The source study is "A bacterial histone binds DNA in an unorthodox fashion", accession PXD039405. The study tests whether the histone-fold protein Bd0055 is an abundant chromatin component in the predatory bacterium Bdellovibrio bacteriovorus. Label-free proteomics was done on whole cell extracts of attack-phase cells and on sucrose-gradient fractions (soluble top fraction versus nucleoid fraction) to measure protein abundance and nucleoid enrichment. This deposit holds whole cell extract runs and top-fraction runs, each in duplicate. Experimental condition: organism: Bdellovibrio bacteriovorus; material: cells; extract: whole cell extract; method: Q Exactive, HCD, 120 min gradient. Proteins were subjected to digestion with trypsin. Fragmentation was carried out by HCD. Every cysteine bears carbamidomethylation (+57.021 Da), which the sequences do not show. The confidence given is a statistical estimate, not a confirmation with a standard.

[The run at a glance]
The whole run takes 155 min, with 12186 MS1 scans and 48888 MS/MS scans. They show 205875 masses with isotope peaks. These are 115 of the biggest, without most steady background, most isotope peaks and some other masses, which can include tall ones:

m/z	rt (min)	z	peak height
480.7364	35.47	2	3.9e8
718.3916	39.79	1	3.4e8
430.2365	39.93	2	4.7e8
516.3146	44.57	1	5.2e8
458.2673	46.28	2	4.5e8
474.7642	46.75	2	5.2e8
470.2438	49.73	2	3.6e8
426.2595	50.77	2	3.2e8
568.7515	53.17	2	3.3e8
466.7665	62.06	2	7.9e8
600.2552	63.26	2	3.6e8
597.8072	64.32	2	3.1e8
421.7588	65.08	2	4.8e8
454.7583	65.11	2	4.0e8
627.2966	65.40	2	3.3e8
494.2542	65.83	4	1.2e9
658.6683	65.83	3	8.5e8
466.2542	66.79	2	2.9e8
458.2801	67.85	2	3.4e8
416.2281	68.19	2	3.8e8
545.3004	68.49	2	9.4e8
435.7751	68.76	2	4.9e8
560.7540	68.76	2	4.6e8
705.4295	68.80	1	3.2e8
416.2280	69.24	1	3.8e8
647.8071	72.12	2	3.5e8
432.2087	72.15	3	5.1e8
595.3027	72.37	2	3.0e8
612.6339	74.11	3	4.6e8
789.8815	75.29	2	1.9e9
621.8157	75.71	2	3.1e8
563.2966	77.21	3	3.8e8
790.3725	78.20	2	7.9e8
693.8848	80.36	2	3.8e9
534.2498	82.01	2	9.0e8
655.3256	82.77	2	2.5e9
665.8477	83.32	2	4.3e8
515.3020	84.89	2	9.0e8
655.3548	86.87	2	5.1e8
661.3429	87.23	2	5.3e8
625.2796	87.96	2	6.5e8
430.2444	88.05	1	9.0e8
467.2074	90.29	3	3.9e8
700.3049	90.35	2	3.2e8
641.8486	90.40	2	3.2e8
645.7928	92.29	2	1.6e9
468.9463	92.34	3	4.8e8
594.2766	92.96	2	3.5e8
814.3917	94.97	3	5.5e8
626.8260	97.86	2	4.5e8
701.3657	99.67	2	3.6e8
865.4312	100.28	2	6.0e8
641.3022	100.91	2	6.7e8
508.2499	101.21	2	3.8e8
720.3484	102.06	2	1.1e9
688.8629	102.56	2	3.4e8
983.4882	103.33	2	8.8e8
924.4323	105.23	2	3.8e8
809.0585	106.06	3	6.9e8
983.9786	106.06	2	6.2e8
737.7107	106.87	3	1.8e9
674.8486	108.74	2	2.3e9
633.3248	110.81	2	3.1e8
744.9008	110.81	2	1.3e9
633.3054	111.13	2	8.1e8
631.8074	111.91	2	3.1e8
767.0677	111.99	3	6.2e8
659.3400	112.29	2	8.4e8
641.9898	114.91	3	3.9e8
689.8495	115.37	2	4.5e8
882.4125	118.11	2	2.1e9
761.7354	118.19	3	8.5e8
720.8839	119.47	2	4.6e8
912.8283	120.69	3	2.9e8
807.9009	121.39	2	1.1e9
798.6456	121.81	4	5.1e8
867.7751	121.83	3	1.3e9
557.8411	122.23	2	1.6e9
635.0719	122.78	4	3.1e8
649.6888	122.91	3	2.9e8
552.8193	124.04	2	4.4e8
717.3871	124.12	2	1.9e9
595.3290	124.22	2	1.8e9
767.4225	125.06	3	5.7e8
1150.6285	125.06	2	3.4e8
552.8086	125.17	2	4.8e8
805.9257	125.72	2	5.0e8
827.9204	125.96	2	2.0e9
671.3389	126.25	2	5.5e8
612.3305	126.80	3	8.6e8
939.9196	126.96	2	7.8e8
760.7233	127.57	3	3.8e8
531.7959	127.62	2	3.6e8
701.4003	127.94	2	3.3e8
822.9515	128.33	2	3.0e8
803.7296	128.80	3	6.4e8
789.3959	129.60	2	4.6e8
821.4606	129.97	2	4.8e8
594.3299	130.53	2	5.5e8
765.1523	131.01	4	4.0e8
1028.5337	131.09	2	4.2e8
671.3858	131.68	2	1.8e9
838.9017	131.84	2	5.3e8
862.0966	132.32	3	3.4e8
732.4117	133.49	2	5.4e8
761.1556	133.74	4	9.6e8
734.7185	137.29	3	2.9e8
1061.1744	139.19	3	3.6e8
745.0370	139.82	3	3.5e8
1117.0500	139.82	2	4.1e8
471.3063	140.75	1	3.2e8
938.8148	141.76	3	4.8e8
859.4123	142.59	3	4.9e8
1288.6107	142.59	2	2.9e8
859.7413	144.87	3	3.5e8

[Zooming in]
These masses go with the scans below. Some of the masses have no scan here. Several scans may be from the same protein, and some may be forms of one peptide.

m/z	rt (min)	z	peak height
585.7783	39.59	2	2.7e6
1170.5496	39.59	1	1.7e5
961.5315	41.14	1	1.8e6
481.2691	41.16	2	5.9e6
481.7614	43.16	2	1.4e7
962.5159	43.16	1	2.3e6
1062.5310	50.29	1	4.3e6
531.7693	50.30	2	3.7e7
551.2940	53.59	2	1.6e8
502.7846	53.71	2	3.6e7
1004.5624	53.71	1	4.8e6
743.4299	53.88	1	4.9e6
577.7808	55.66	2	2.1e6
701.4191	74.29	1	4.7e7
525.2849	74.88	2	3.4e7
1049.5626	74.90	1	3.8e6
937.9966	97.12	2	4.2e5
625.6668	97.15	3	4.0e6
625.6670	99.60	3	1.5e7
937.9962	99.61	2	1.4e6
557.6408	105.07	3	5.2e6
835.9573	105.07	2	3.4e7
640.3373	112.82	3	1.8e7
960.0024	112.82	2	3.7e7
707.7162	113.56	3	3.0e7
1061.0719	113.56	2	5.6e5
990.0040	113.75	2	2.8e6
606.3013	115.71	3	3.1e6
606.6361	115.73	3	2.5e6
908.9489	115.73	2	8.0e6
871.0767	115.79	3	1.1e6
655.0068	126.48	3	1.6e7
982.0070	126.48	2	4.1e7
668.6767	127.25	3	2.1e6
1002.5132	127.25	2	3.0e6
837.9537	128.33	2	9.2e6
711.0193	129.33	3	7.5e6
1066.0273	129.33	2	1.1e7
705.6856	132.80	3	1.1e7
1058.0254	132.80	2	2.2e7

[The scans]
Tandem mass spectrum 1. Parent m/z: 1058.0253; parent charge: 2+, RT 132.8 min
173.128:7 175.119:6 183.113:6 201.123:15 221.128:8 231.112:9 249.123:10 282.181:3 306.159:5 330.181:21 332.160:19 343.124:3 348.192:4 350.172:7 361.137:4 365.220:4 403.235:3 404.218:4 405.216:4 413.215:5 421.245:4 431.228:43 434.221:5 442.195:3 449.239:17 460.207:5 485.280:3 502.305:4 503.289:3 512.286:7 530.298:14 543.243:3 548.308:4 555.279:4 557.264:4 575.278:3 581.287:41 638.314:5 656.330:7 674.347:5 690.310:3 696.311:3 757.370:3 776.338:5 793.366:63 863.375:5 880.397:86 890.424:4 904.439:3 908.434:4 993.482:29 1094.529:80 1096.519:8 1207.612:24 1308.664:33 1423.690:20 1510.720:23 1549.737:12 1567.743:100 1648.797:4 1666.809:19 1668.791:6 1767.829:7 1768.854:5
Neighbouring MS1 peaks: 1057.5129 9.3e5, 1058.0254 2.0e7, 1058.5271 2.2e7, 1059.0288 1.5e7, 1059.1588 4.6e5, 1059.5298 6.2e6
Explained peaks: 173.128 [a2], 175.119 [y1], 183.113 [b2-H2O], 201.123 [b2], 221.128 [internal TF-CO], 231.112 [internal TF-H2O], 249.123 [internal TF], 306.159 [y2], 330.181 [b3-H2O], 332.160 [internal TFT-H2O], 348.192 [b3], 350.172 [internal TFT], 361.137 [internal GSDT], 405.216 [internal FTVG], 421.245 [a4], 431.228 [b4-H2O], 434.221 [y3], 449.239 [b4], 530.298 [b5-H2O], 548.308 [b5], 581.287 [y4], 674.347 [b7-H2O], 696.311 [y5], 776.338 [y6-NH3], 793.366 [y6], 863.375 [y7-NH3], 880.397 [y7], 890.424 [b9-H2O], 908.434 [b9], 993.482 [y8], 1094.529 [y9], 1207.612 [y10], 1308.664 [y11], 1423.690 [y12], 1510.720 [y13], 1549.737 [y14-H2O], 1567.743 [y14], 1648.797 [y15-H2O], 1666.809 [y15]
Leading candidate: VTFTVGSDTITLSPDFQMR
How sure: confident, 99%
Alternatives: nothing close
From: Cell wall surface anchor family protein (Bd2872, Q6MJA9)

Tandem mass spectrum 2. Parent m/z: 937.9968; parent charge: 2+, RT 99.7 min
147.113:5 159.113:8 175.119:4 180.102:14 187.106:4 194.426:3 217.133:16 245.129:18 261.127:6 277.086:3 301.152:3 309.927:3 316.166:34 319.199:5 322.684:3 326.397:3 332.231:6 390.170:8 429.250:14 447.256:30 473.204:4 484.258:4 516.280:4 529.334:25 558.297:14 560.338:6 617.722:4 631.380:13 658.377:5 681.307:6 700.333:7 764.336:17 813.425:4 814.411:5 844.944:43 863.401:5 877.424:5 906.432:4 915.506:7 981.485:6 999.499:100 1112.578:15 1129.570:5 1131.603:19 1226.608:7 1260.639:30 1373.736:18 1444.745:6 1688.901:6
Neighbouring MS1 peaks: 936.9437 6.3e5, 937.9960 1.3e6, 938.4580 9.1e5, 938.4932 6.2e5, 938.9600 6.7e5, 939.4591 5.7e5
Explained peaks: 147.113 [y1], 159.113 [a2], 187.106 [b2], 301.152 [internal N(deam)GK], 316.166 [internal PFA], 332.231 [y3], 429.250 [internal PFAL], 447.256 [y4], 484.258 [b5-H2O], 560.338 [y5], 631.380 [y6], 813.425 [b8-H2O], 844.944 [y16++], 1131.603 [y11], 1226.608 [b12-H2O], 1260.639 [y12], 1373.736 [y13], 1444.745 [y14], 1688.901 [y16]
Leading candidate: SVPFALESENAVALN(deam)GKK
How sure: confident, 98%
Alternatives: nothing close
From: Cell wall surface anchor family protein (Bd2872, Q6MJA9)

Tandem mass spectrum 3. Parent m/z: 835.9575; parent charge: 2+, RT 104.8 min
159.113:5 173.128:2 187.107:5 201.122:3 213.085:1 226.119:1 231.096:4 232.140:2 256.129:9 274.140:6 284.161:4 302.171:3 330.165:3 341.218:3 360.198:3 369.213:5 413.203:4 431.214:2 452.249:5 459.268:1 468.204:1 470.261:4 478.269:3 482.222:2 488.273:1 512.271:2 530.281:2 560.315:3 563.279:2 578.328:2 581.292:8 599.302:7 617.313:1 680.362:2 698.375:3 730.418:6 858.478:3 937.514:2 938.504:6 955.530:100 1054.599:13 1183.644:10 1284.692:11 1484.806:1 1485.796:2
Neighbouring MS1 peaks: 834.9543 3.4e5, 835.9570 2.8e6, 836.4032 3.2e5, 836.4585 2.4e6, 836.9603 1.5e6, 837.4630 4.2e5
Explained peaks: 159.113 [a2], 173.128 [internal SL-CO], 187.107 [b2], 201.122 [internal SL], 213.085 [internal TE-H2O], 226.119 [internal PQ], 231.096 [internal TE], 232.140 [y2], 256.129 [b3-H2O], 274.140 [b3], 284.161 [internal SLT-H2O], 302.171 [internal SLT], 330.165 [internal TEV], 360.198 [y3], 369.213 [b4-H2O], 431.214 [internal SLTE], 459.268 [y4], 470.261 [b5-H2O], 478.269 [y9++], 488.273 [b5], 560.315 [y5], 599.302 [b6-H2O], 617.313 [b6], 698.375 [b7-H2O], 730.418 [y7], 858.478 [y8], 937.514 [y9-H2O], 938.504 [y9-NH3], 955.530 [y9], 1054.599 [y10], 1183.644 [y11], 1284.692 [y12], 1484.806 [y14]
Leading candidate: SVSLTEVPQGLTVQGR
How sure: confident, 99%
Alternatives: nothing close
From: Cell wall surface anchor family protein (Bd2872, Q6MJA9)

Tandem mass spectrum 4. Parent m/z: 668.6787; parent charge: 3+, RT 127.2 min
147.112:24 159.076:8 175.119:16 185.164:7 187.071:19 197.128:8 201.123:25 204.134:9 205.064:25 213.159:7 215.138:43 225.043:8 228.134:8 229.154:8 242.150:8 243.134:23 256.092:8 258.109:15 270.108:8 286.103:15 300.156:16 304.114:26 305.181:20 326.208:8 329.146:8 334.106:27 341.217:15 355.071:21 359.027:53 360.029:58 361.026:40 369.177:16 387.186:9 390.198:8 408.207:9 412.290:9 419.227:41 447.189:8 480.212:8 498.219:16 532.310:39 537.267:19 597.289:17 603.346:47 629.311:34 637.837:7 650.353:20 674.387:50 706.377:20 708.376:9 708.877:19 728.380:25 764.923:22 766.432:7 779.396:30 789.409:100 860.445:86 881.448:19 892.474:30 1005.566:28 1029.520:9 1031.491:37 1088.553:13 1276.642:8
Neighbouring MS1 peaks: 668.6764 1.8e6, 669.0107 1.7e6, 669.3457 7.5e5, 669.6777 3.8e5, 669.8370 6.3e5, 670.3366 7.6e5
Explained peaks: 147.112 [y1], 159.076 [internal GT], 185.164 [internal IV-CO], 187.071 [internal AD], 201.123 [y2-NH3], 213.159 [internal IV], 215.138 [a2], 228.134 [internal IN], 243.134 [b2], 258.109 [internal ADA], 286.103 [internal TSD-H2O], 300.156 [internal DIA], 304.114 [internal TSD], 305.181 [y3], 329.146 [internal ADAA], 387.186 [internal DGTI], 419.227 [y4], 498.219 [b5-H2O], 532.310 [y5], 603.346 [y6], 629.311 [b6], 674.387 [y7], 728.380 [b7], 789.409 [y8], 860.445 [y9], 881.448 [y18++], 1031.491 [b10], 1088.553 [y11], 1276.642 [y13]
Leading candidate: IEDGTIVTSDIADAAINSAK
How sure: confident, 99%
Alternatives: nothing close
From: Cell wall surface anchor family protein (Bd2872, Q6MJA9)

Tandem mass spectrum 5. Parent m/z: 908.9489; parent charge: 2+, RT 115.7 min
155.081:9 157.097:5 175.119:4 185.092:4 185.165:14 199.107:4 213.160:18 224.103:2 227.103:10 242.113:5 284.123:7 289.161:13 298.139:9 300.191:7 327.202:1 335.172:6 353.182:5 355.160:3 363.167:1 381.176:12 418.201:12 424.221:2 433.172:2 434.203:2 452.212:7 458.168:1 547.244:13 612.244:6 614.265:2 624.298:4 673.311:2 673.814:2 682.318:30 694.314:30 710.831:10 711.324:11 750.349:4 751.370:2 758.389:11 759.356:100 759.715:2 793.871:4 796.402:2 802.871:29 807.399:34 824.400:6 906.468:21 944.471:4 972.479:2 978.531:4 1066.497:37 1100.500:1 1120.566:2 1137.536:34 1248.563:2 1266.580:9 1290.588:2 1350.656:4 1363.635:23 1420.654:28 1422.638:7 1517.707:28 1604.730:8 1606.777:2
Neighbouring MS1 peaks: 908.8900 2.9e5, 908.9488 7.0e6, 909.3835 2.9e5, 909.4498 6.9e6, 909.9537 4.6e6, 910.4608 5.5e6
Explained peaks: 155.081 [internal PG], 157.097 [internal SP-CO], 175.119 [y1], 185.092 [internal SP], 185.165 [a2], 199.107 [internal PE-CO], 213.160 [b2], 224.103 [internal SPG-H2O], 227.103 [internal PE], 242.113 [internal SPG], 284.123 [internal GPE], 289.161 [y2], 298.139 [internal PEA], 300.191 [b3], 355.160 [internal GPEA], 381.176 [internal PGPE], 418.201 [y3], 452.212 [internal PGPEA], 458.168 [internal PEAC], 547.244 [y4], 612.244 [internal PGPEAC], 673.311 [y11-H2O++], 673.814 [y11-H2O++ iso1], 682.318 [y11++], 694.314 [y5], 710.831 [y12++], 750.349 [y13-H2O++], 759.356 [y13++], 793.871 [y14-H2O++], 802.871 [y14++], 807.399 [y6], 906.468 [y7], 1066.497 [y8], 1137.536 [y9], 1248.563 [y10-H2O], 1266.580 [y10], 1363.635 [y11], 1420.654 [y12], 1517.707 [y13], 1604.730 [y14]
Leading candidate: VLSPGPEACVLFEENR
How sure: confident, 99%
Alternatives: nothing close
From: Cell wall surface anchor family protein (Bd2872, Q6MJA9)

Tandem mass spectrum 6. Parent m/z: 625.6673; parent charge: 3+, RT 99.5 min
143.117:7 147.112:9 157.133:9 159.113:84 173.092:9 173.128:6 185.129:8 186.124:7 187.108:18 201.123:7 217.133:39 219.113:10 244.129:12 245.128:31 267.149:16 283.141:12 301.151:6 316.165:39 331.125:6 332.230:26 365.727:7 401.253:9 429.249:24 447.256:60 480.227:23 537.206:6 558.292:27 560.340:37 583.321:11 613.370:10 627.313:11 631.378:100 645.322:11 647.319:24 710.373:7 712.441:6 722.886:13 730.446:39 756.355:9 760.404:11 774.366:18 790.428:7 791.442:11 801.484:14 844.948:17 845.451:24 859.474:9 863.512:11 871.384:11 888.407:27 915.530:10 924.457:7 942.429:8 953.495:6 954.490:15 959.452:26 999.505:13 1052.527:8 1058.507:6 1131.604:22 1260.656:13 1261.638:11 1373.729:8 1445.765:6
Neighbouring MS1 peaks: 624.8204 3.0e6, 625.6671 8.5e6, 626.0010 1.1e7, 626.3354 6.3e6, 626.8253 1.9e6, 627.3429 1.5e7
Same neutral mass as scan 2, at another charge and at about the same time. Shared peaks include that scan's y1, y3, y4, y5, y6, y11, y13 and y16++.
Explained peaks: 147.112 [y1], 157.133 [internal AL-CO], 159.113 [a2], 185.129 [internal AL], 186.124 [internal GK], 187.108 [b2], 217.133 [internal PF-CO], 219.113 [internal FA], 245.128 [internal PF], 301.151 [internal N(deam)GK], 316.165 [internal PFA], 331.125 [internal SEN], 332.230 [y3], 365.727 [y7++], 429.249 [y4-H2O], 447.256 [y4], 558.292 [internal PFALE], 560.340 [y5], 631.378 [y6], 645.322 [internal PFALES], 722.886 [y14++], 730.446 [y7], 801.484 [y8], 844.948 [y16++], 845.451 [y16++ iso1], 915.530 [y9], 1131.604 [y11], 1373.729 [y13]
Leading candidate: SVPFALESENAVALN(deam)GKK
How sure: confident, 99%
Alternatives: nothing close
From: Cell wall surface anchor family protein (Bd2872, Q6MJA9)

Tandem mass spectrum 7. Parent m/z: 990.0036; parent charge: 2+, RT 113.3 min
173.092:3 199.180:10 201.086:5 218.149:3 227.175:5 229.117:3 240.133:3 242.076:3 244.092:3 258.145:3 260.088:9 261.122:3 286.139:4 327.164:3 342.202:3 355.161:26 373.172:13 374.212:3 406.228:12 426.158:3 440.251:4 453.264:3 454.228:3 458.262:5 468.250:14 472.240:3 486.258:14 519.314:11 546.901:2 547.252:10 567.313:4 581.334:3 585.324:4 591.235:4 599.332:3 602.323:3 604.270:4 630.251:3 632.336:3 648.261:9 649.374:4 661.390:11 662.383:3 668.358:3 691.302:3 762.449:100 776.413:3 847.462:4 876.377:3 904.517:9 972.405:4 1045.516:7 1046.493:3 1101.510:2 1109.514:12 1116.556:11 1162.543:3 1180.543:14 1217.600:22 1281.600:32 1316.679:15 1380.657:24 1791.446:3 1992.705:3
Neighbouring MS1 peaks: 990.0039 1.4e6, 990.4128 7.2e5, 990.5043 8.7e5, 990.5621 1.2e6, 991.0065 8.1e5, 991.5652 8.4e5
Explained peaks: 199.180 [a2], 218.149 [y2], 227.175 [b2], 240.133 [internal GSI-H2O], 242.076 [internal DGS-H2O], 258.145 [internal GSI], 260.088 [internal DGS], 286.139 [internal LDG], 342.202 [b3], 373.172 [internal LDGS], 406.228 [y4], 458.262 [a5], 468.250 [b5-H2O], 486.258 [b5], 519.314 [y5], 581.334 [b6-H2O], 599.332 [b6], 661.390 [y7], 776.413 [y8], 847.462 [y9], 1045.516 [y11-CH4SO], 1109.514 [y11], 1116.556 [y12-CH4SO], 1162.543 [y12-H2O], 1180.543 [y12], 1217.600 [y13-CH4SO], 1281.600 [y13], 1380.657 [y14]
Leading candidate: ILDGSIVTADM(ox)ADAAITSAK
How sure: confident, 99%
Alternatives: nothing close
From: Cell wall surface anchor family protein (Bd2872, Q6MJA9)

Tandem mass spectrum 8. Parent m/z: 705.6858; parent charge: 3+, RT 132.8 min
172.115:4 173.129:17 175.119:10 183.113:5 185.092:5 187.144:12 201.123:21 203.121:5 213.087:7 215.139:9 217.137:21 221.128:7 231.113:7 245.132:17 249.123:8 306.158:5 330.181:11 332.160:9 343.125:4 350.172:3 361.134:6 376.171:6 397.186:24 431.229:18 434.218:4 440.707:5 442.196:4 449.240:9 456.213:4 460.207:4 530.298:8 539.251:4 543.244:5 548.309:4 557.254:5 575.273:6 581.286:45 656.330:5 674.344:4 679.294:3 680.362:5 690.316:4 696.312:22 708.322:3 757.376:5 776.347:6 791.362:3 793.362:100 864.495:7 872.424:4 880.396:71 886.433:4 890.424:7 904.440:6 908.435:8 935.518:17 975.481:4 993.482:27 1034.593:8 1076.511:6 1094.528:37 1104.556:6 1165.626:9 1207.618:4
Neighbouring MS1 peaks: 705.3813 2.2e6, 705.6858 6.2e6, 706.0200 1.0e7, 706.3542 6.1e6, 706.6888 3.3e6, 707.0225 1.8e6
The same neutral mass as scan 1, at another charge and at about the same time. Shared peaks include that scan's y3, y4, y5, y6, y7, y8, y9 and y10.
Explained peaks: 173.129 [a2], 175.119 [y1], 183.113 [b2-H2O], 185.092 [internal SP], 187.144 [internal TI-CO], 201.123 [b2], 213.087 [internal PD], 215.139 [internal TI], 221.128 [internal TF-CO], 231.113 [internal TF-H2O], 249.123 [internal TF], 306.158 [y2], 330.181 [b3-H2O], 332.160 [internal TFT-H2O], 350.172 [internal TFT], 361.134 [internal GSDT], 397.186 [y6++], 431.229 [b4-H2O], 434.218 [y3], 440.707 [y7++], 449.240 [b4], 530.298 [b5-H2O], 539.251 [y9-NH3++], 548.309 [b5], 581.286 [y4], 674.344 [b7-H2O], 696.312 [y5], 793.362 [y6], 880.396 [y7], 890.424 [b9-H2O], 908.435 [b9], 993.482 [y8], 1076.511 [y9-H2O], 1094.528 [y9], 1104.556 [b11-H2O], 1207.618 [y10]
Leading candidate: VTFTVGSDTITLSPDFQMR
How sure: confident, 99%
Alternatives: nothing close
From: Cell wall surface anchor family protein (Bd2872, Q6MJA9)

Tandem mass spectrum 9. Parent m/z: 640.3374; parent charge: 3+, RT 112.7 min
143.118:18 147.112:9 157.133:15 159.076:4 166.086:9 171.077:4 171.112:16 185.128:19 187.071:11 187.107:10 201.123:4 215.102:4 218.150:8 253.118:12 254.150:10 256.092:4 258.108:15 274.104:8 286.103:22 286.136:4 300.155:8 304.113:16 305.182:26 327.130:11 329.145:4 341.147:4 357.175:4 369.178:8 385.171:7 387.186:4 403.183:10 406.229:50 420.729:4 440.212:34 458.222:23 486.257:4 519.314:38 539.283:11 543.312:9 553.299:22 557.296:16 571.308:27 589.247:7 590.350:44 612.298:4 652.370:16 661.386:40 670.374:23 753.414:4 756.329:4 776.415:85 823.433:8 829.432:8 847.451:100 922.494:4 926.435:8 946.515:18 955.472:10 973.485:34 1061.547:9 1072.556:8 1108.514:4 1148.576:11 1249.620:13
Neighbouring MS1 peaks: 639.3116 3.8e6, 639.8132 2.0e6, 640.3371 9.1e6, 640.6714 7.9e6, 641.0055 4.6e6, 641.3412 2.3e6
Explained peaks: 143.118 [internal VA-CO], 147.112 [y1], 157.133 [a2], 159.076 [internal GT], 171.112 [internal VA], 185.128 [b2], 187.071 [internal AD], 187.107 [internal DV-CO], 201.123 [y2-NH3], 215.102 [internal DV], 218.150 [y2], 256.092 [internal DGT-H2O], 258.108 [internal ADA], 274.104 [internal DGT], 286.103 [internal TSD-H2O], 300.155 [b3], 304.113 [internal TSD], 305.182 [y3], 329.145 [internal ADAA], 357.175 [b4], 387.186 [internal DGTI], 403.183 [internal VTSD], 406.229 [y4], 440.212 [b5-H2O], 458.222 [b5], 519.314 [y5], 543.312 [a6], 553.299 [b6-H2O], 571.308 [b6], 590.350 [y6], 652.370 [b7-H2O], 661.386 [y7], 670.374 [b7], 753.414 [b8-H2O], 776.415 [y8], 829.432 [y9-H2O], 847.451 [y9], 946.515 [y10], 955.472 [b10-H2O], 973.485 [b10], 1061.547 [y11], 1072.556 [b11], 1148.576 [y12], 1249.620 [y13]
Leading candidate: IADGTIVTSDVADAAITSAK
How sure: confident, 99%
Alternatives: nothing close
From: Cell wall surface anchor family protein (Bd2872, Q6MJA9)

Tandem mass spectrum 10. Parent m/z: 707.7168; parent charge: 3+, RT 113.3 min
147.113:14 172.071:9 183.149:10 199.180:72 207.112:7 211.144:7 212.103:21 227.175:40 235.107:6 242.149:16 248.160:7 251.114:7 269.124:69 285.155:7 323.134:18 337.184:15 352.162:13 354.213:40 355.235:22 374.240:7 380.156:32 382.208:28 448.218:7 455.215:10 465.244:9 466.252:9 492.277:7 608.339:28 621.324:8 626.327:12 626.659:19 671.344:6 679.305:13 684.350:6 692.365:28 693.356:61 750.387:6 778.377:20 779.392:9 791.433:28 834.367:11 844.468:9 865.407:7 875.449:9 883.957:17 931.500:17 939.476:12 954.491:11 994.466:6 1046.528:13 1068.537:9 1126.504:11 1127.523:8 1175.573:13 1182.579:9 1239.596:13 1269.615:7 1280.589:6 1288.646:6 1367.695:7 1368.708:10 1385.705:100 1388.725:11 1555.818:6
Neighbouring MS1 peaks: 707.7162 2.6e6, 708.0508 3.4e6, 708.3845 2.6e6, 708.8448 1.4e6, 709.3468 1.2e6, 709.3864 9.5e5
Explained peaks: 147.113 [y1], 172.071 [internal NG], 183.149 [internal LP-CO], 199.180 [a2], 207.112 [internal SF-CO], 211.144 [internal LP], 212.103 [internal PN], 227.175 [b2], 235.107 [internal SF], 242.149 [internal IQ], 269.124 [internal PNG], 285.155 [internal NGL], 354.213 [y6++], 355.235 [b3], 374.240 [y3], 382.208 [internal PNGL], 448.218 [internal VSFN], 455.215 [internal PLED], 466.252 [y8++], 608.339 [y5], 679.305 [internal PLEDSH], 684.350 [y12-H2O++], 693.356 [y12++], 844.468 [y7], 875.449 [y16-NH3++], 883.957 [y16++], 931.500 [y8], 939.476 [y17-NH3++], 1046.528 [y9], 1175.573 [y10], 1288.646 [y11], 1367.695 [y12-H2O], 1368.708 [y12-H2O iso1], 1385.705 [y12], 1555.818 [y14]
Leading candidate: IIQPNGLPLEDSHVSFNIK
How sure: confident, 99%
Alternatives: nothing close
From: Cell wall surface anchor family protein (Bd2872, Q6MJA9)

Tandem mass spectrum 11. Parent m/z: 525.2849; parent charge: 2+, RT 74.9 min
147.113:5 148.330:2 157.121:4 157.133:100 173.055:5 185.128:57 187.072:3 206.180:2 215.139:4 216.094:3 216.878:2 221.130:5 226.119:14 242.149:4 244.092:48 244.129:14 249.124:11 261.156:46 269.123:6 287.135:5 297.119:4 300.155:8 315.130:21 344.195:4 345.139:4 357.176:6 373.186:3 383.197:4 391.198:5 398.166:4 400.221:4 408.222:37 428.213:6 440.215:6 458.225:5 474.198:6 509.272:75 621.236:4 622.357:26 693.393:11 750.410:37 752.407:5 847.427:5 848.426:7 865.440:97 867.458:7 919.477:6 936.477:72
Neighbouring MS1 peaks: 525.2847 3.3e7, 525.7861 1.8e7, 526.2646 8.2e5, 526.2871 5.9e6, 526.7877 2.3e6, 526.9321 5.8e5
Explained peaks: 147.113 [y1], 157.133 [a2], 173.055 [internal DG], 185.128 [b2], 187.072 [internal AD], 215.139 [internal IT], 221.130 [internal TF-CO], 242.149 [internal GAI], 244.092 [internal ADG], 244.129 [y2-NH3], 249.124 [internal TF], 261.156 [y2], 300.155 [b3], 315.130 [internal ADGA], 357.176 [b4], 391.198 [y3-NH3], 400.221 [a5], 408.222 [y3], 428.213 [b5], 509.272 [y4], 622.357 [y5], 693.393 [y6], 750.410 [y7], 847.427 [y8-H2O], 865.440 [y8], 936.477 [y9]
Leading candidate: IADGAITFNK
How sure: confident, 99%
Alternatives: nothing close
From: Cell wall surface anchor family protein (Bd2872, Q6MJA9)

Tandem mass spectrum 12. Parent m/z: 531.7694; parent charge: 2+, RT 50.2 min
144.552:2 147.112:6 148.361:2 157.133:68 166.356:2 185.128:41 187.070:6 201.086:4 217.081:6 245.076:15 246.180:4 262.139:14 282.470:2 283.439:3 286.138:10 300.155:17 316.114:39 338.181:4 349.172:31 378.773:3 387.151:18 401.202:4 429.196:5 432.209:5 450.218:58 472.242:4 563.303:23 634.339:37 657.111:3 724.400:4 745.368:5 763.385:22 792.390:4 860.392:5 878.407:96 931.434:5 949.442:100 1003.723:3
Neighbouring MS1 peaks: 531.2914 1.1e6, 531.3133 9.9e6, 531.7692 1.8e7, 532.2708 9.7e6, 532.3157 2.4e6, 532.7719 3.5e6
Explained peaks: 147.112 [y1], 157.133 [a2], 185.128 [b2], 187.070 [internal AD], 201.086 [internal EA], 217.081 [internal DE-CO], 245.076 [internal DE], 262.139 [y2], 300.155 [b3], 316.114 [internal ADE], 349.172 [y3], 387.151 [internal ADEA], 401.202 [a4], 429.196 [b4], 432.209 [y4-H2O], 450.218 [y4], 563.303 [y5], 634.339 [y6], 745.368 [y7-H2O], 763.385 [y7], 860.392 [y8-H2O], 878.407 [y8], 931.434 [y9-H2O], 949.442 [y9]
Leading candidate: IADEAITSDK
How sure: confident, 99%
Alternatives: nothing close
From: Cell wall surface anchor family protein (Bd2872, Q6MJA9)

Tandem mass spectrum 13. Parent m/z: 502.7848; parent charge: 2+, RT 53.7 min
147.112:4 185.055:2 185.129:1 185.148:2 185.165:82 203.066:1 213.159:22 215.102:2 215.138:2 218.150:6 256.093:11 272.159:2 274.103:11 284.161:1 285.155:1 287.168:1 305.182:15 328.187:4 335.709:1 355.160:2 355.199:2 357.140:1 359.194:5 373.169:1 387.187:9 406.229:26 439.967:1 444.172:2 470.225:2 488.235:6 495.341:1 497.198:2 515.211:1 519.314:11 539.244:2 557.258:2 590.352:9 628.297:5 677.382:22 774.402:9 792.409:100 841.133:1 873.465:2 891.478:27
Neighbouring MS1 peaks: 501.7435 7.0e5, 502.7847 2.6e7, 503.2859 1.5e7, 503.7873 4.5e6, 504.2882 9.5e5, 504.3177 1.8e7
Explained peaks: 147.112 [y1], 185.055 [internal DS-H2O], 185.129 [internal AI], 185.165 [a2], 203.066 [internal DS], 213.159 [b2], 215.102 [internal VD], 215.138 [internal IT], 218.150 [y2], 256.093 [internal DSA-H2O], 272.159 [internal SAI], 274.103 [internal DSA], 287.168 [y3-H2O], 305.182 [y3], 328.187 [b3], 373.169 [internal VDSA], 387.187 [internal DSAI], 406.229 [y4], 519.314 [y5], 590.352 [y6], 677.382 [y7], 774.402 [y8-H2O], 792.409 [y8], 873.465 [y9-H2O], 891.478 [y9]
Leading candidate: IVDSAITSAK
How sure: confident, 99%
Alternatives: nothing close
From: Cell wall surface anchor family protein (Bd2872, Q6MJA9)

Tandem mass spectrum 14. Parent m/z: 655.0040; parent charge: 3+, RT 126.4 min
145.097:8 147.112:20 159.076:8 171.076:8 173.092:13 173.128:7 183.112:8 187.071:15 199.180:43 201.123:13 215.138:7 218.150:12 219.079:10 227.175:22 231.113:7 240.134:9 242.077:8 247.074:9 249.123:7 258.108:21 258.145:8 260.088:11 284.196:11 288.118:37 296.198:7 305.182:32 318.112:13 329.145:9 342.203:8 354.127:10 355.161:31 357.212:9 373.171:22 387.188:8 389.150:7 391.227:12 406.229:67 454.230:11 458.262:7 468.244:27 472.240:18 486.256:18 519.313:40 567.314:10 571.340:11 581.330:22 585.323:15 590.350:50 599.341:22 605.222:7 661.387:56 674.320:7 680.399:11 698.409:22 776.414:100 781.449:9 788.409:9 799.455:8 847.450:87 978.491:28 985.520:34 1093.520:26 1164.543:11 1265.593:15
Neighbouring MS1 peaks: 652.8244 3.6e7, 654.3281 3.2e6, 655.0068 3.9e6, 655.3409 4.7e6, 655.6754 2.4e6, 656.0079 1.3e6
Against scan 7, this peptide measures about 16.00 Da lighter. The peaks in common include that scan's b5, b6, y2, y4, y5, y7, y8 and y9. Shifted by that mass: that scan's y11 to 1093.520, y13 to 1265.593.
Explained peaks: 145.097 [internal TA-CO], 147.112 [y1], 159.076 [internal SA], 173.092 [internal TA], 187.071 [internal AD], 199.180 [a2], 201.123 [y2-NH3], 215.138 [internal IT], 218.150 [y2], 219.079 [internal DM-CO], 227.175 [b2], 240.134 [internal GSI-H2O], 242.077 [internal DGS-H2O], 247.074 [internal DM], 258.108 [internal ADA], 258.145 [internal GSI], 260.088 [internal DGS], 288.118 [internal TAD], 305.182 [y3], 318.112 [internal ADM], 329.145 [internal ADAA], 342.203 [b3], 357.212 [internal GSIV], 373.171 [internal LDGS], 387.188 [internal VTAD], 389.150 [internal ADMA], 406.229 [y4], 458.262 [a5], 468.244 [b5-H2O], 486.256 [b5], 519.313 [y5], 571.340 [a6], 581.330 [b6-H2O], 590.350 [y6], 599.341 [b6], 661.387 [y7], 674.320 [y14-NH3++], 680.399 [b7-H2O], 698.409 [b7], 776.414 [y8], 781.449 [b8-H2O], 799.455 [b8], 847.450 [y9], 978.491 [y10], 985.520 [b10], 1093.520 [y11], 1265.593 [y13]
Leading candidate: ILDGSIVTADMADAAITSAK
How sure: confident, 99%
Alternatives: nothing close
From: Cell wall surface anchor family protein (Bd2872, Q6MJA9)

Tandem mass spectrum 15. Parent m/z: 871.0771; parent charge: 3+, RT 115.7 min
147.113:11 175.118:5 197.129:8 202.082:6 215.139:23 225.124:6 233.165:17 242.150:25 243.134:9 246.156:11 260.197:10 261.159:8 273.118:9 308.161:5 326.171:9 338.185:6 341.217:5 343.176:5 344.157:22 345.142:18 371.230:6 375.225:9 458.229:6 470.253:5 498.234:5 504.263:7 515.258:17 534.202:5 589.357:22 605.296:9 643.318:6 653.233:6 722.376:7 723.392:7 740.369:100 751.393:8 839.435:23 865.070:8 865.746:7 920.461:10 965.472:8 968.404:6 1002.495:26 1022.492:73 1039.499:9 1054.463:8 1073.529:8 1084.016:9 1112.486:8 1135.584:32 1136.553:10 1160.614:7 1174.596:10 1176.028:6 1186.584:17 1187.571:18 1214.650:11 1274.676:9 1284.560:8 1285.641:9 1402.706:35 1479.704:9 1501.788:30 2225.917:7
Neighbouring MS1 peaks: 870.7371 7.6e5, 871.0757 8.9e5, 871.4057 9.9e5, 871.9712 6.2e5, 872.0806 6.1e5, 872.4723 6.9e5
Explained peaks: 175.118 [y1], 202.082 [b2], 246.156 [y2], 273.118 [b3], 343.176 [y3-H2O], 344.157 [b4], 498.234 [y5-NH3], 515.258 [y5], 643.318 [y6], 740.369 [y7], 839.435 [y8], 865.070 [p-H2O+++], 1002.495 [y9], 1073.529 [y10], 1174.596 [y11]
Leading candidate: NSAAINGLSSCAAGYTAYVPQPGDAR
How sure: probable, 90%
Alternatives: nothing close
From: Cell wall surface anchor family protein (Bd2872, Q6MJA9)

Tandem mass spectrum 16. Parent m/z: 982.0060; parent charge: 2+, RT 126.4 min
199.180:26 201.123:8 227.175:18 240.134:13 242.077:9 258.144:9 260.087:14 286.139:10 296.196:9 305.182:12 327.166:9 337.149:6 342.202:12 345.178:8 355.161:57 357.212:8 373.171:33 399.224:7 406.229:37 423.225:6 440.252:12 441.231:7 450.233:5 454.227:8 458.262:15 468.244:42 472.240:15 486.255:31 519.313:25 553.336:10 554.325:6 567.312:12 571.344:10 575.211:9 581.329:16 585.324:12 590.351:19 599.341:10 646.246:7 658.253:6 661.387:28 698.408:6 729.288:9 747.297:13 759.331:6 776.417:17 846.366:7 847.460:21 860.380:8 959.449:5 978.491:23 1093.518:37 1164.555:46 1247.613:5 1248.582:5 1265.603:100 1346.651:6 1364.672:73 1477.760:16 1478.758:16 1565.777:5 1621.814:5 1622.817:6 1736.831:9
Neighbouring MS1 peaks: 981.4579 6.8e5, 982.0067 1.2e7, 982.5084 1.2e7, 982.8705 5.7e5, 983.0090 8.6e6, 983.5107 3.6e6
Same neutral mass as scan 14, at another charge and at about the same time. Recurring here: that scan's y4, y5, y6, y7, y8, y10, y11 and y13.
Explained peaks: 199.180 [a2], 201.123 [y2-NH3], 227.175 [b2], 240.134 [internal GSI-H2O], 242.077 [internal DGS-H2O], 258.144 [internal GSI], 260.087 [internal DGS], 286.139 [internal LDG], 305.182 [y3], 342.202 [b3], 357.212 [internal GSIV], 373.171 [internal LDGS], 399.224 [b4], 406.229 [y4], 458.262 [a5], 468.244 [b5-H2O], 486.255 [b5], 519.313 [y5], 571.344 [a6], 581.329 [b6-H2O], 590.351 [y6], 599.341 [b6], 661.387 [y7], 698.408 [b7], 776.417 [y8], 978.491 [y10], 1093.518 [y11], 1164.555 [y12], 1248.582 [y13-NH3], 1265.603 [y13], 1346.651 [y14-H2O], 1364.672 [y14], 1477.760 [y15], 1478.758 [y15 iso1], 1621.814 [y17], 1622.817 [y17 iso1], 1736.831 [y18]
Leading candidate: ILDGSIVTADMADAAITSAK
How sure: confident, 99%
Alternatives: nothing close
From: Cell wall surface anchor family protein (Bd2872, Q6MJA9)

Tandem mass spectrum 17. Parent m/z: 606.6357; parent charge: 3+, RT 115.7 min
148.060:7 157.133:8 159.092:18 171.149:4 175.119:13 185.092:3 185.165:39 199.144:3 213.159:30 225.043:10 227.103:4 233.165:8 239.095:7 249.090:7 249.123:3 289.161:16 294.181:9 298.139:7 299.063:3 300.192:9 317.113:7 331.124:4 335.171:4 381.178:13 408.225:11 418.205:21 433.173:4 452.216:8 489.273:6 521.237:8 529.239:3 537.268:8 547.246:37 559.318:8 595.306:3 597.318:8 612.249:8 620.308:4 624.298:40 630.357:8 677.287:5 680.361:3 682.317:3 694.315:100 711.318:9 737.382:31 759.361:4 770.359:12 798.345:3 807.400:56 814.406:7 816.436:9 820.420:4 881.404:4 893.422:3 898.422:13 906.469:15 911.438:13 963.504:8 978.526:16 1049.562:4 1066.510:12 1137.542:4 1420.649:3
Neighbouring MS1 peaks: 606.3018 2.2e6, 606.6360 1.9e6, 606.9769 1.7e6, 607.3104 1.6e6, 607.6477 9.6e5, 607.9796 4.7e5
Explained peaks: 175.119 [y1], 185.092 [internal SP], 185.165 [a2], 213.159 [b2], 227.103 [internal PE], 289.161 [y2], 298.139 [internal PEA], 300.192 [b3], 381.178 [internal PGPE], 418.205 [y3], 452.216 [internal PGPEA], 489.273 [internal VLFE], 529.239 [y4-H2O], 547.246 [y4], 612.249 [internal PGPEAC], 677.287 [y5-NH3], 680.361 [b7], 682.317 [y11++], 694.315 [y5], 759.361 [y13++], 807.400 [y6], 893.422 [b9-H2O], 906.469 [y7], 911.438 [b9], 1066.510 [y8], 1137.542 [y9], 1420.649 [y12]
Leading candidate: VLSPGPEACVLFEENR with an M+1 precursor
How sure: confident, 99%
Alternatives: nothing close
From: Cell wall surface anchor family protein (Bd2872, Q6MJA9)

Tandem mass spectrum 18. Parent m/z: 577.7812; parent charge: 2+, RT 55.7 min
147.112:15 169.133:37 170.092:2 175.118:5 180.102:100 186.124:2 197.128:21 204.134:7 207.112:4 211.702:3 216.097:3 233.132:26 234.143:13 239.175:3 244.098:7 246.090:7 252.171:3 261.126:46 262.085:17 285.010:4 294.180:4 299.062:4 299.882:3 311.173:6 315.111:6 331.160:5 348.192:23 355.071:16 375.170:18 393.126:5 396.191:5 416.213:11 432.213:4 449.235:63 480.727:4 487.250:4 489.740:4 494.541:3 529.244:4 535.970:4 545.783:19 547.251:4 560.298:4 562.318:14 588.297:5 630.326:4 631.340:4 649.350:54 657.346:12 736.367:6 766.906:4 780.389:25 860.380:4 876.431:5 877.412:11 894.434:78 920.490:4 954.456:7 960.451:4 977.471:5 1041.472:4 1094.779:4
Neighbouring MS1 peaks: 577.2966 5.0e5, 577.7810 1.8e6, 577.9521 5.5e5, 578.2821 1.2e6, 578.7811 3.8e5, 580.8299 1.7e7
Explained peaks: 147.112 [y1], 197.128 [b2-CH4SO], 216.097 [internal TN], 233.132 [a2], 234.143 [y2], 246.090 [internal NM], 261.126 [b2], 262.085 [internal M(ox)N], 311.173 [b3-CH4SO], 331.160 [y3-NH3], 348.192 [y3], 375.170 [b3], 393.126 [internal M(ox)NM], 416.213 [internal SITN], 432.213 [y4-NH3], 449.235 [y4], 529.244 [b5-CH4SO], 545.783 [p-CH4SO++], 562.318 [y5], 631.340 [y6-H2O], 649.350 [y6], 780.389 [y7], 876.431 [y8-H2O], 877.412 [y8-NH3], 894.434 [y8], 977.471 [y9-CH4SO], 1041.472 [y9]
Leading candidate: LM(ox)NMSITNSK
How sure: confident, 99%
Alternatives: nothing close
From: Cell wall surface anchor family protein (Bd2872, Q6MJA9)

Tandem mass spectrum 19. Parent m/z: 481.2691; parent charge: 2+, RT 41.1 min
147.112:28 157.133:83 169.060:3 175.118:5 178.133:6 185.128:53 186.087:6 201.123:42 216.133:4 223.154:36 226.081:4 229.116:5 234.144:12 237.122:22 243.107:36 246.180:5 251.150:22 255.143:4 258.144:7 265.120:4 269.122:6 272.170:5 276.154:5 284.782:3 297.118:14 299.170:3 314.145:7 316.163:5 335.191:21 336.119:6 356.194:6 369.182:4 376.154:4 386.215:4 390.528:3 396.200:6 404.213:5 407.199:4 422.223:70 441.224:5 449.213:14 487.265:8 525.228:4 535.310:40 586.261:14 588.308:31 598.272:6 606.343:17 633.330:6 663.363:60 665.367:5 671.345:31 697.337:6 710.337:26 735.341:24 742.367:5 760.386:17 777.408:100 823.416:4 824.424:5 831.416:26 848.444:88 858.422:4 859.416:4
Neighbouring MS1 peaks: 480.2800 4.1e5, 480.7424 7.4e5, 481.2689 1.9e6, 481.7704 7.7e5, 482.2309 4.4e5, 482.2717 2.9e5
Explained peaks: 147.112 [y1], 157.133 [a2], 185.128 [b2], 186.087 [internal AN], 201.123 [internal IS], 216.133 [y2-H2O], 234.144 [y2], 243.107 [internal ANG], 299.170 [b3], 314.145 [internal ANGA], 335.191 [y3], 356.194 [b4], 404.213 [y4-H2O], 422.223 [y4], 535.310 [y5], 606.343 [y6], 663.363 [y7], 760.386 [y8-NH3], 777.408 [y8], 831.416 [y9-NH3], 848.444 [y9]
Leading candidate: IANGAISTSK
How sure: confident, 99%
Alternatives: nothing close
From: Cell wall surface anchor family protein (Bd2872, Q6MJA9)
Apparently also in the isolation window: DLM(ox)TTNPR (2+, m/z 482.23): 175.118 [y1], 229.116 [b2], 272.170 [y2], 376.154 [b3], 386.215 [y3], 588.308 [y5], 735.341 [y6]

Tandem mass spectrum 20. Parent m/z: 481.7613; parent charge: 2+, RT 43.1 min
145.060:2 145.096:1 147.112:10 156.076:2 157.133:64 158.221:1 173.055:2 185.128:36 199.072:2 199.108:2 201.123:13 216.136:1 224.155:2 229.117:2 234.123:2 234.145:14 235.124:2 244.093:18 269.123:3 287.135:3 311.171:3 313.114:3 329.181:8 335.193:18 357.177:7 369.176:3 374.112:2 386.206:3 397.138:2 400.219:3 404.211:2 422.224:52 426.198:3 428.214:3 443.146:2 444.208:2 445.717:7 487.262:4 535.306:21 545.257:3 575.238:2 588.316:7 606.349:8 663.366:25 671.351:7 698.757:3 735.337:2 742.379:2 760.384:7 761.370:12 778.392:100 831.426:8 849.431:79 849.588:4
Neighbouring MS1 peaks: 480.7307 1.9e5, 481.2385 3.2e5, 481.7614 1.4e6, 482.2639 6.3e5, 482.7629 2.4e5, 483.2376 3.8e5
Compared with scan 19, this peptide measures about 0.98 Da heavier. The peaks in common include scan 19's b2, y1, y2, y3, y4, y5, y6 and y7. Moved by the same mass: that scan's b4 to 357.177, y8 to 778.392, y9 to 849.431.
Explained peaks: 145.060 [internal N(deam)G-CO], 147.112 [y1], 157.133 [a2], 173.055 [internal N(deam)G], 185.128 [b2], 201.123 [internal IS], 216.136 [y2-H2O], 234.145 [y2], 244.093 [internal AN(deam)G], 329.181 [a4], 335.193 [y3], 357.177 [b4], 400.219 [a5], 404.211 [y4-H2O], 422.224 [y4], 428.214 [b5], 535.306 [y5], 606.349 [y6], 663.366 [y7], 760.384 [y8-H2O], 761.370 [y8-NH3], 778.392 [y8], 831.426 [y9-H2O], 849.431 [y9]
Leading candidate: IAN(deam)GAISTSK
How sure: confident, 99%
Alternatives: nothing close
From: Cell wall surface anchor family protein (Bd2872, Q6MJA9)

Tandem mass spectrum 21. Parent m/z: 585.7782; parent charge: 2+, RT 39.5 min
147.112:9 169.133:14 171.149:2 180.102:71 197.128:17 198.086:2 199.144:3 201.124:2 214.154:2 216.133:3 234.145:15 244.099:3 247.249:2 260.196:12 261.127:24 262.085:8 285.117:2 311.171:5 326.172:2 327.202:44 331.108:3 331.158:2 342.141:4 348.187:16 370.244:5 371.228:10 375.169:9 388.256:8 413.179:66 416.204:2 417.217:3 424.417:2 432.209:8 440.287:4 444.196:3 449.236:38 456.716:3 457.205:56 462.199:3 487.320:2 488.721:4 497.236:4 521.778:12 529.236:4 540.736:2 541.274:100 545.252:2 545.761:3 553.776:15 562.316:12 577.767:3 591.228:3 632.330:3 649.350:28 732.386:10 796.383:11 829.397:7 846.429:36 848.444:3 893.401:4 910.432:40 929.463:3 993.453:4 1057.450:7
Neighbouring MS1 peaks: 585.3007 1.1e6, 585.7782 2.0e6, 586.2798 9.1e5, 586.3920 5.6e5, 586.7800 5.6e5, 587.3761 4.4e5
Compared with scan 18, this peptide measures about 15.99 Da heavier. Recurring here: scan 18's b2, b3, y1, y2, y3, y4, y5 and y6. Moved by the same mass: scan 18's y7 to 796.383, y8 to 910.432, y9 to 1057.450.
Explained peaks: 147.112 [y1], 197.128 [b2-CH4SO], 216.133 [y2-H2O], 234.145 [y2], 261.127 [b2], 311.171 [b3-CH4SO], 331.158 [y3-NH3], 348.187 [y3], 375.169 [b3], 432.209 [y4-NH3], 449.236 [y4], 462.199 [internal NM(ox)SI], 497.236 [y9-CH4SO++], 529.236 [y9++], 553.776 [p-CH4SO++], 562.316 [y5], 591.228 [b5-H2O], 632.330 [y6-NH3], 649.350 [y6], 732.386 [y7-CH4SO], 796.383 [y7], 846.429 [y8-CH4SO], 893.401 [y8-NH3], 910.432 [y8], 1057.450 [y9]
Leading candidate: LM(ox)NM(ox)SITNSK
How sure: confident, 99%
Alternatives: nothing close
From: Cell wall surface anchor family protein (Bd2872, Q6MJA9)

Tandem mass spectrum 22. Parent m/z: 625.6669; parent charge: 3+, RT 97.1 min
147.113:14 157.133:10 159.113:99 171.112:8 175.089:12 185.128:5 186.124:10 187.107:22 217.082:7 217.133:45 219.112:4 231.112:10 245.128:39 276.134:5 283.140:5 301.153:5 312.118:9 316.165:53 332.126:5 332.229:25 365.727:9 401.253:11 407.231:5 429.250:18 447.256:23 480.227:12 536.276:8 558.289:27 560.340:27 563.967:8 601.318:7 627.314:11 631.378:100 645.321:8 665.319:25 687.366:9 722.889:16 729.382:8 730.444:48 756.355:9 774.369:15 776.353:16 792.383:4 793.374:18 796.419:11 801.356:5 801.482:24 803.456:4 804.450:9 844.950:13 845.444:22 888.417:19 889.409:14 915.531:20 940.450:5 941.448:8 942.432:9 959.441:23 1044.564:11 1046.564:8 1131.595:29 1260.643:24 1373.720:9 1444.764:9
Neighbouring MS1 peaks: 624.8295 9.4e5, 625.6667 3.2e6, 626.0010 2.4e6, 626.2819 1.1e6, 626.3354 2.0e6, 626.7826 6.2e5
The same neutral mass as scan 2, in a different charge state, but 3 min earlier. Shared peaks include that scan's y4, y5, y6, y11, y12, y13, y14 and y16++.
Explained peaks: 147.113 [y1], 157.133 [internal AL-CO], 159.113 [a2], 171.112 [internal AV], 185.128 [internal AL], 186.124 [internal GK], 187.107 [b2], 217.082 [internal ES], 217.133 [internal PF-CO], 219.112 [internal FA], 245.128 [internal PF], 301.153 [internal N(deam)GK], 316.165 [internal PFA], 332.229 [y3], 365.727 [y7++], 429.250 [internal PFAL], 447.256 [y4], 558.289 [internal PFALE], 560.340 [y5], 631.378 [y6], 645.321 [internal PFALES], 687.366 [y13++], 722.889 [y14++], 730.444 [y7], 796.419 [y15++], 801.482 [y8], 844.950 [y16++], 845.444 [y16++ iso1], 915.531 [y9], 1044.564 [y10], 1131.595 [y11], 1260.643 [y12], 1373.720 [y13], 1444.764 [y14]
Leading candidate: SVPFALESENAVALN(deam)GKK
How sure: confident, 99%
Alternatives: nothing close
From: Cell wall surface anchor family protein (Bd2872, Q6MJA9)

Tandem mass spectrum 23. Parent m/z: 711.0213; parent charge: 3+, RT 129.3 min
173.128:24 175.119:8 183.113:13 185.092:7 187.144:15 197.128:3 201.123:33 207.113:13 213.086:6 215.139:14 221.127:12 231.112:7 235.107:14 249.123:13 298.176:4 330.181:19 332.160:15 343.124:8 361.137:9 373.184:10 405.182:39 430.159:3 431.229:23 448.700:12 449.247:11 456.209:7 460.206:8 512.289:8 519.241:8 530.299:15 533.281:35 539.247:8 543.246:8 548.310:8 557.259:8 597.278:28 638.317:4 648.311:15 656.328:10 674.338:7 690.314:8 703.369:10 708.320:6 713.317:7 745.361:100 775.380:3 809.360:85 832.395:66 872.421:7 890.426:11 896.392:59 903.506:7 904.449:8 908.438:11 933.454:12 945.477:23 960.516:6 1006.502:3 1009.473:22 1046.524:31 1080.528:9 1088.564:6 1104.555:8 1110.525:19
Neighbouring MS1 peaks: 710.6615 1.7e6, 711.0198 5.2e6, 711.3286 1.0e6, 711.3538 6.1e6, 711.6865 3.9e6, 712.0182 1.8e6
Compared with scan 1, the neutral mass is about 16.01 Da heavier. The peaks in common include that scan's b2, b5, b9 and y1. Moved by the same mass: that scan's y6 to 809.360, y7 to 896.392, y8 to 1009.473, y9 to 1110.525.
Explained peaks: 173.128 [a2], 175.119 [y1], 183.113 [b2-H2O], 185.092 [internal SP], 187.144 [internal TI-CO], 197.128 [internal TI-H2O], 201.123 [b2], 213.086 [internal PD], 215.139 [internal TI], 221.127 [internal TF-CO], 231.112 [internal TF-H2O], 249.123 [internal TF], 298.176 [internal LSP], 330.181 [b3-H2O], 361.137 [internal GSDT], 373.184 [y6-CH4SO++], 405.182 [y6++], 431.229 [b4-H2O], 448.700 [y7++], 530.299 [b5-H2O], 533.281 [y4-CH4SO], 548.310 [b5], 597.278 [y4], 648.311 [y5-CH4SO], 745.361 [y6-CH4SO], 809.360 [y6], 832.395 [y7-CH4SO], 890.426 [b9-H2O], 896.392 [y7], 908.438 [b9], 945.477 [y8-CH4SO], 1009.473 [y8], 1046.524 [y9-CH4SO], 1104.555 [b11-H2O], 1110.525 [y9]
Leading candidate: VTFTVGSDTITLSPDFQM(ox)R
How sure: probable, 90%
Alternatives: nothing close
From: Cell wall surface anchor family protein (Bd2872, Q6MJA9)

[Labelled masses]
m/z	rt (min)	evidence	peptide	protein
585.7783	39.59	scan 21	LM(ox)NM(ox)SITNSK	Cell wall surface anchor family protein (Q6MJA9)
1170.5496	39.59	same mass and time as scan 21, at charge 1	LM(ox)NM(ox)SITNSK	Cell wall surface anchor family protein (Q6MJA9)
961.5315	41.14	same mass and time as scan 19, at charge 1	IANGAISTSK	Cell wall surface anchor family protein (Q6MJA9)
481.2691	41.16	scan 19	IANGAISTSK	Cell wall surface anchor family protein (Q6MJA9)
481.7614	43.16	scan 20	IAN(deam)GAISTSK	Cell wall surface anchor family protein (Q6MJA9)
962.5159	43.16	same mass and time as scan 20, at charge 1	IAN(deam)GAISTSK	Cell wall surface anchor family protein (Q6MJA9)
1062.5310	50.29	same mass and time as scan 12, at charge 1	IADEAITSDK	Cell wall surface anchor family protein (Q6MJA9)
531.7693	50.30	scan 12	IADEAITSDK	Cell wall surface anchor family protein (Q6MJA9)
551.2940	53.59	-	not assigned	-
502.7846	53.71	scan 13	IVDSAITSAK	Cell wall surface anchor family protein (Q6MJA9)
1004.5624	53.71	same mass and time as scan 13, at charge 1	IVDSAITSAK	Cell wall surface anchor family protein (Q6MJA9)
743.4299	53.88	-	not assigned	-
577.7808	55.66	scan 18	LM(ox)NMSITNSK	Cell wall surface anchor family protein (Q6MJA9)
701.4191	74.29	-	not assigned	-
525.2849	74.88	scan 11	IADGAITFNK	Cell wall surface anchor family protein (Q6MJA9)
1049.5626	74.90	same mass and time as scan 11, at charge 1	IADGAITFNK	Cell wall surface anchor family protein (Q6MJA9)
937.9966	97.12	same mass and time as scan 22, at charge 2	SVPFALESENAVALN(deam)GKK	Cell wall surface anchor family protein (Q6MJA9)
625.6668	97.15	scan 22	SVPFALESENAVALN(deam)GKK	Cell wall surface anchor family protein (Q6MJA9)
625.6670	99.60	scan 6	SVPFALESENAVALN(deam)GKK	Cell wall surface anchor family protein (Q6MJA9)
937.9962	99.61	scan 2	SVPFALESENAVALN(deam)GKK	Cell wall surface anchor family protein (Q6MJA9)
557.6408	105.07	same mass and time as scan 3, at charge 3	SVSLTEVPQGLTVQGR	Cell wall surface anchor family protein (Q6MJA9)
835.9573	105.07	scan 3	SVSLTEVPQGLTVQGR	Cell wall surface anchor family protein (Q6MJA9)
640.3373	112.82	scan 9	IADGTIVTSDVADAAITSAK	Cell wall surface anchor family protein (Q6MJA9)
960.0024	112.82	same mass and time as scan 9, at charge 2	IADGTIVTSDVADAAITSAK	Cell wall surface anchor family protein (Q6MJA9)
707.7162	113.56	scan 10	IIQPNGLPLEDSHVSFNIK	Cell wall surface anchor family protein (Q6MJA9)
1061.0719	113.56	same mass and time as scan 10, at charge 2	IIQPNGLPLEDSHVSFNIK	Cell wall surface anchor family protein (Q6MJA9)
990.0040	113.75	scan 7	ILDGSIVTADM(ox)ADAAITSAK	Cell wall surface anchor family protein (Q6MJA9)
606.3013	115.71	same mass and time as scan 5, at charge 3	VLSPGPEACVLFEENR	Cell wall surface anchor family protein (Q6MJA9)
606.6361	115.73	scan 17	VLSPGPEACVLFEENR with an M+1 precursor	Cell wall surface anchor family protein (Q6MJA9)
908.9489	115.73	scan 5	VLSPGPEACVLFEENR	Cell wall surface anchor family protein (Q6MJA9)
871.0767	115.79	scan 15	NSAAINGLSSCAAGYTAYVPQPGDAR	Cell wall surface anchor family protein (Q6MJA9)
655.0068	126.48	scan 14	ILDGSIVTADMADAAITSAK	Cell wall surface anchor family protein (Q6MJA9)
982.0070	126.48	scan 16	ILDGSIVTADMADAAITSAK	Cell wall surface anchor family protein (Q6MJA9)
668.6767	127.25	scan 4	IEDGTIVTSDIADAAINSAK	Cell wall surface anchor family protein (Q6MJA9)
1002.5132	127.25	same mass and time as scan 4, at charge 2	IEDGTIVTSDIADAAINSAK	Cell wall surface anchor family protein (Q6MJA9)
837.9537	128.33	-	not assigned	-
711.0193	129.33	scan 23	VTFTVGSDTITLSPDFQM(ox)R	Cell wall surface anchor family protein (Q6MJA9)
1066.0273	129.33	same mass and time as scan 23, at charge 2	VTFTVGSDTITLSPDFQM(ox)R	Cell wall surface anchor family protein (Q6MJA9)
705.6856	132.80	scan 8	VTFTVGSDTITLSPDFQMR	Cell wall surface anchor family protein (Q6MJA9)
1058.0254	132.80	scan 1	VTFTVGSDTITLSPDFQMR	Cell wall surface anchor family protein (Q6MJA9)

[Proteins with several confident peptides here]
- Scans 1, 2, 3, 4, 5, 6, 7, 8, 9, 10, 11, 12, 13, 14, 15, 16, 17, 18, 19, 20, 21, 22 and 23: 14 peptides of Cell wall surface anchor family protein (Bd2872, Q6MJA9). These scans cover residues 24-74, 113-138, 142-178 and 302-411 of its 626 residues.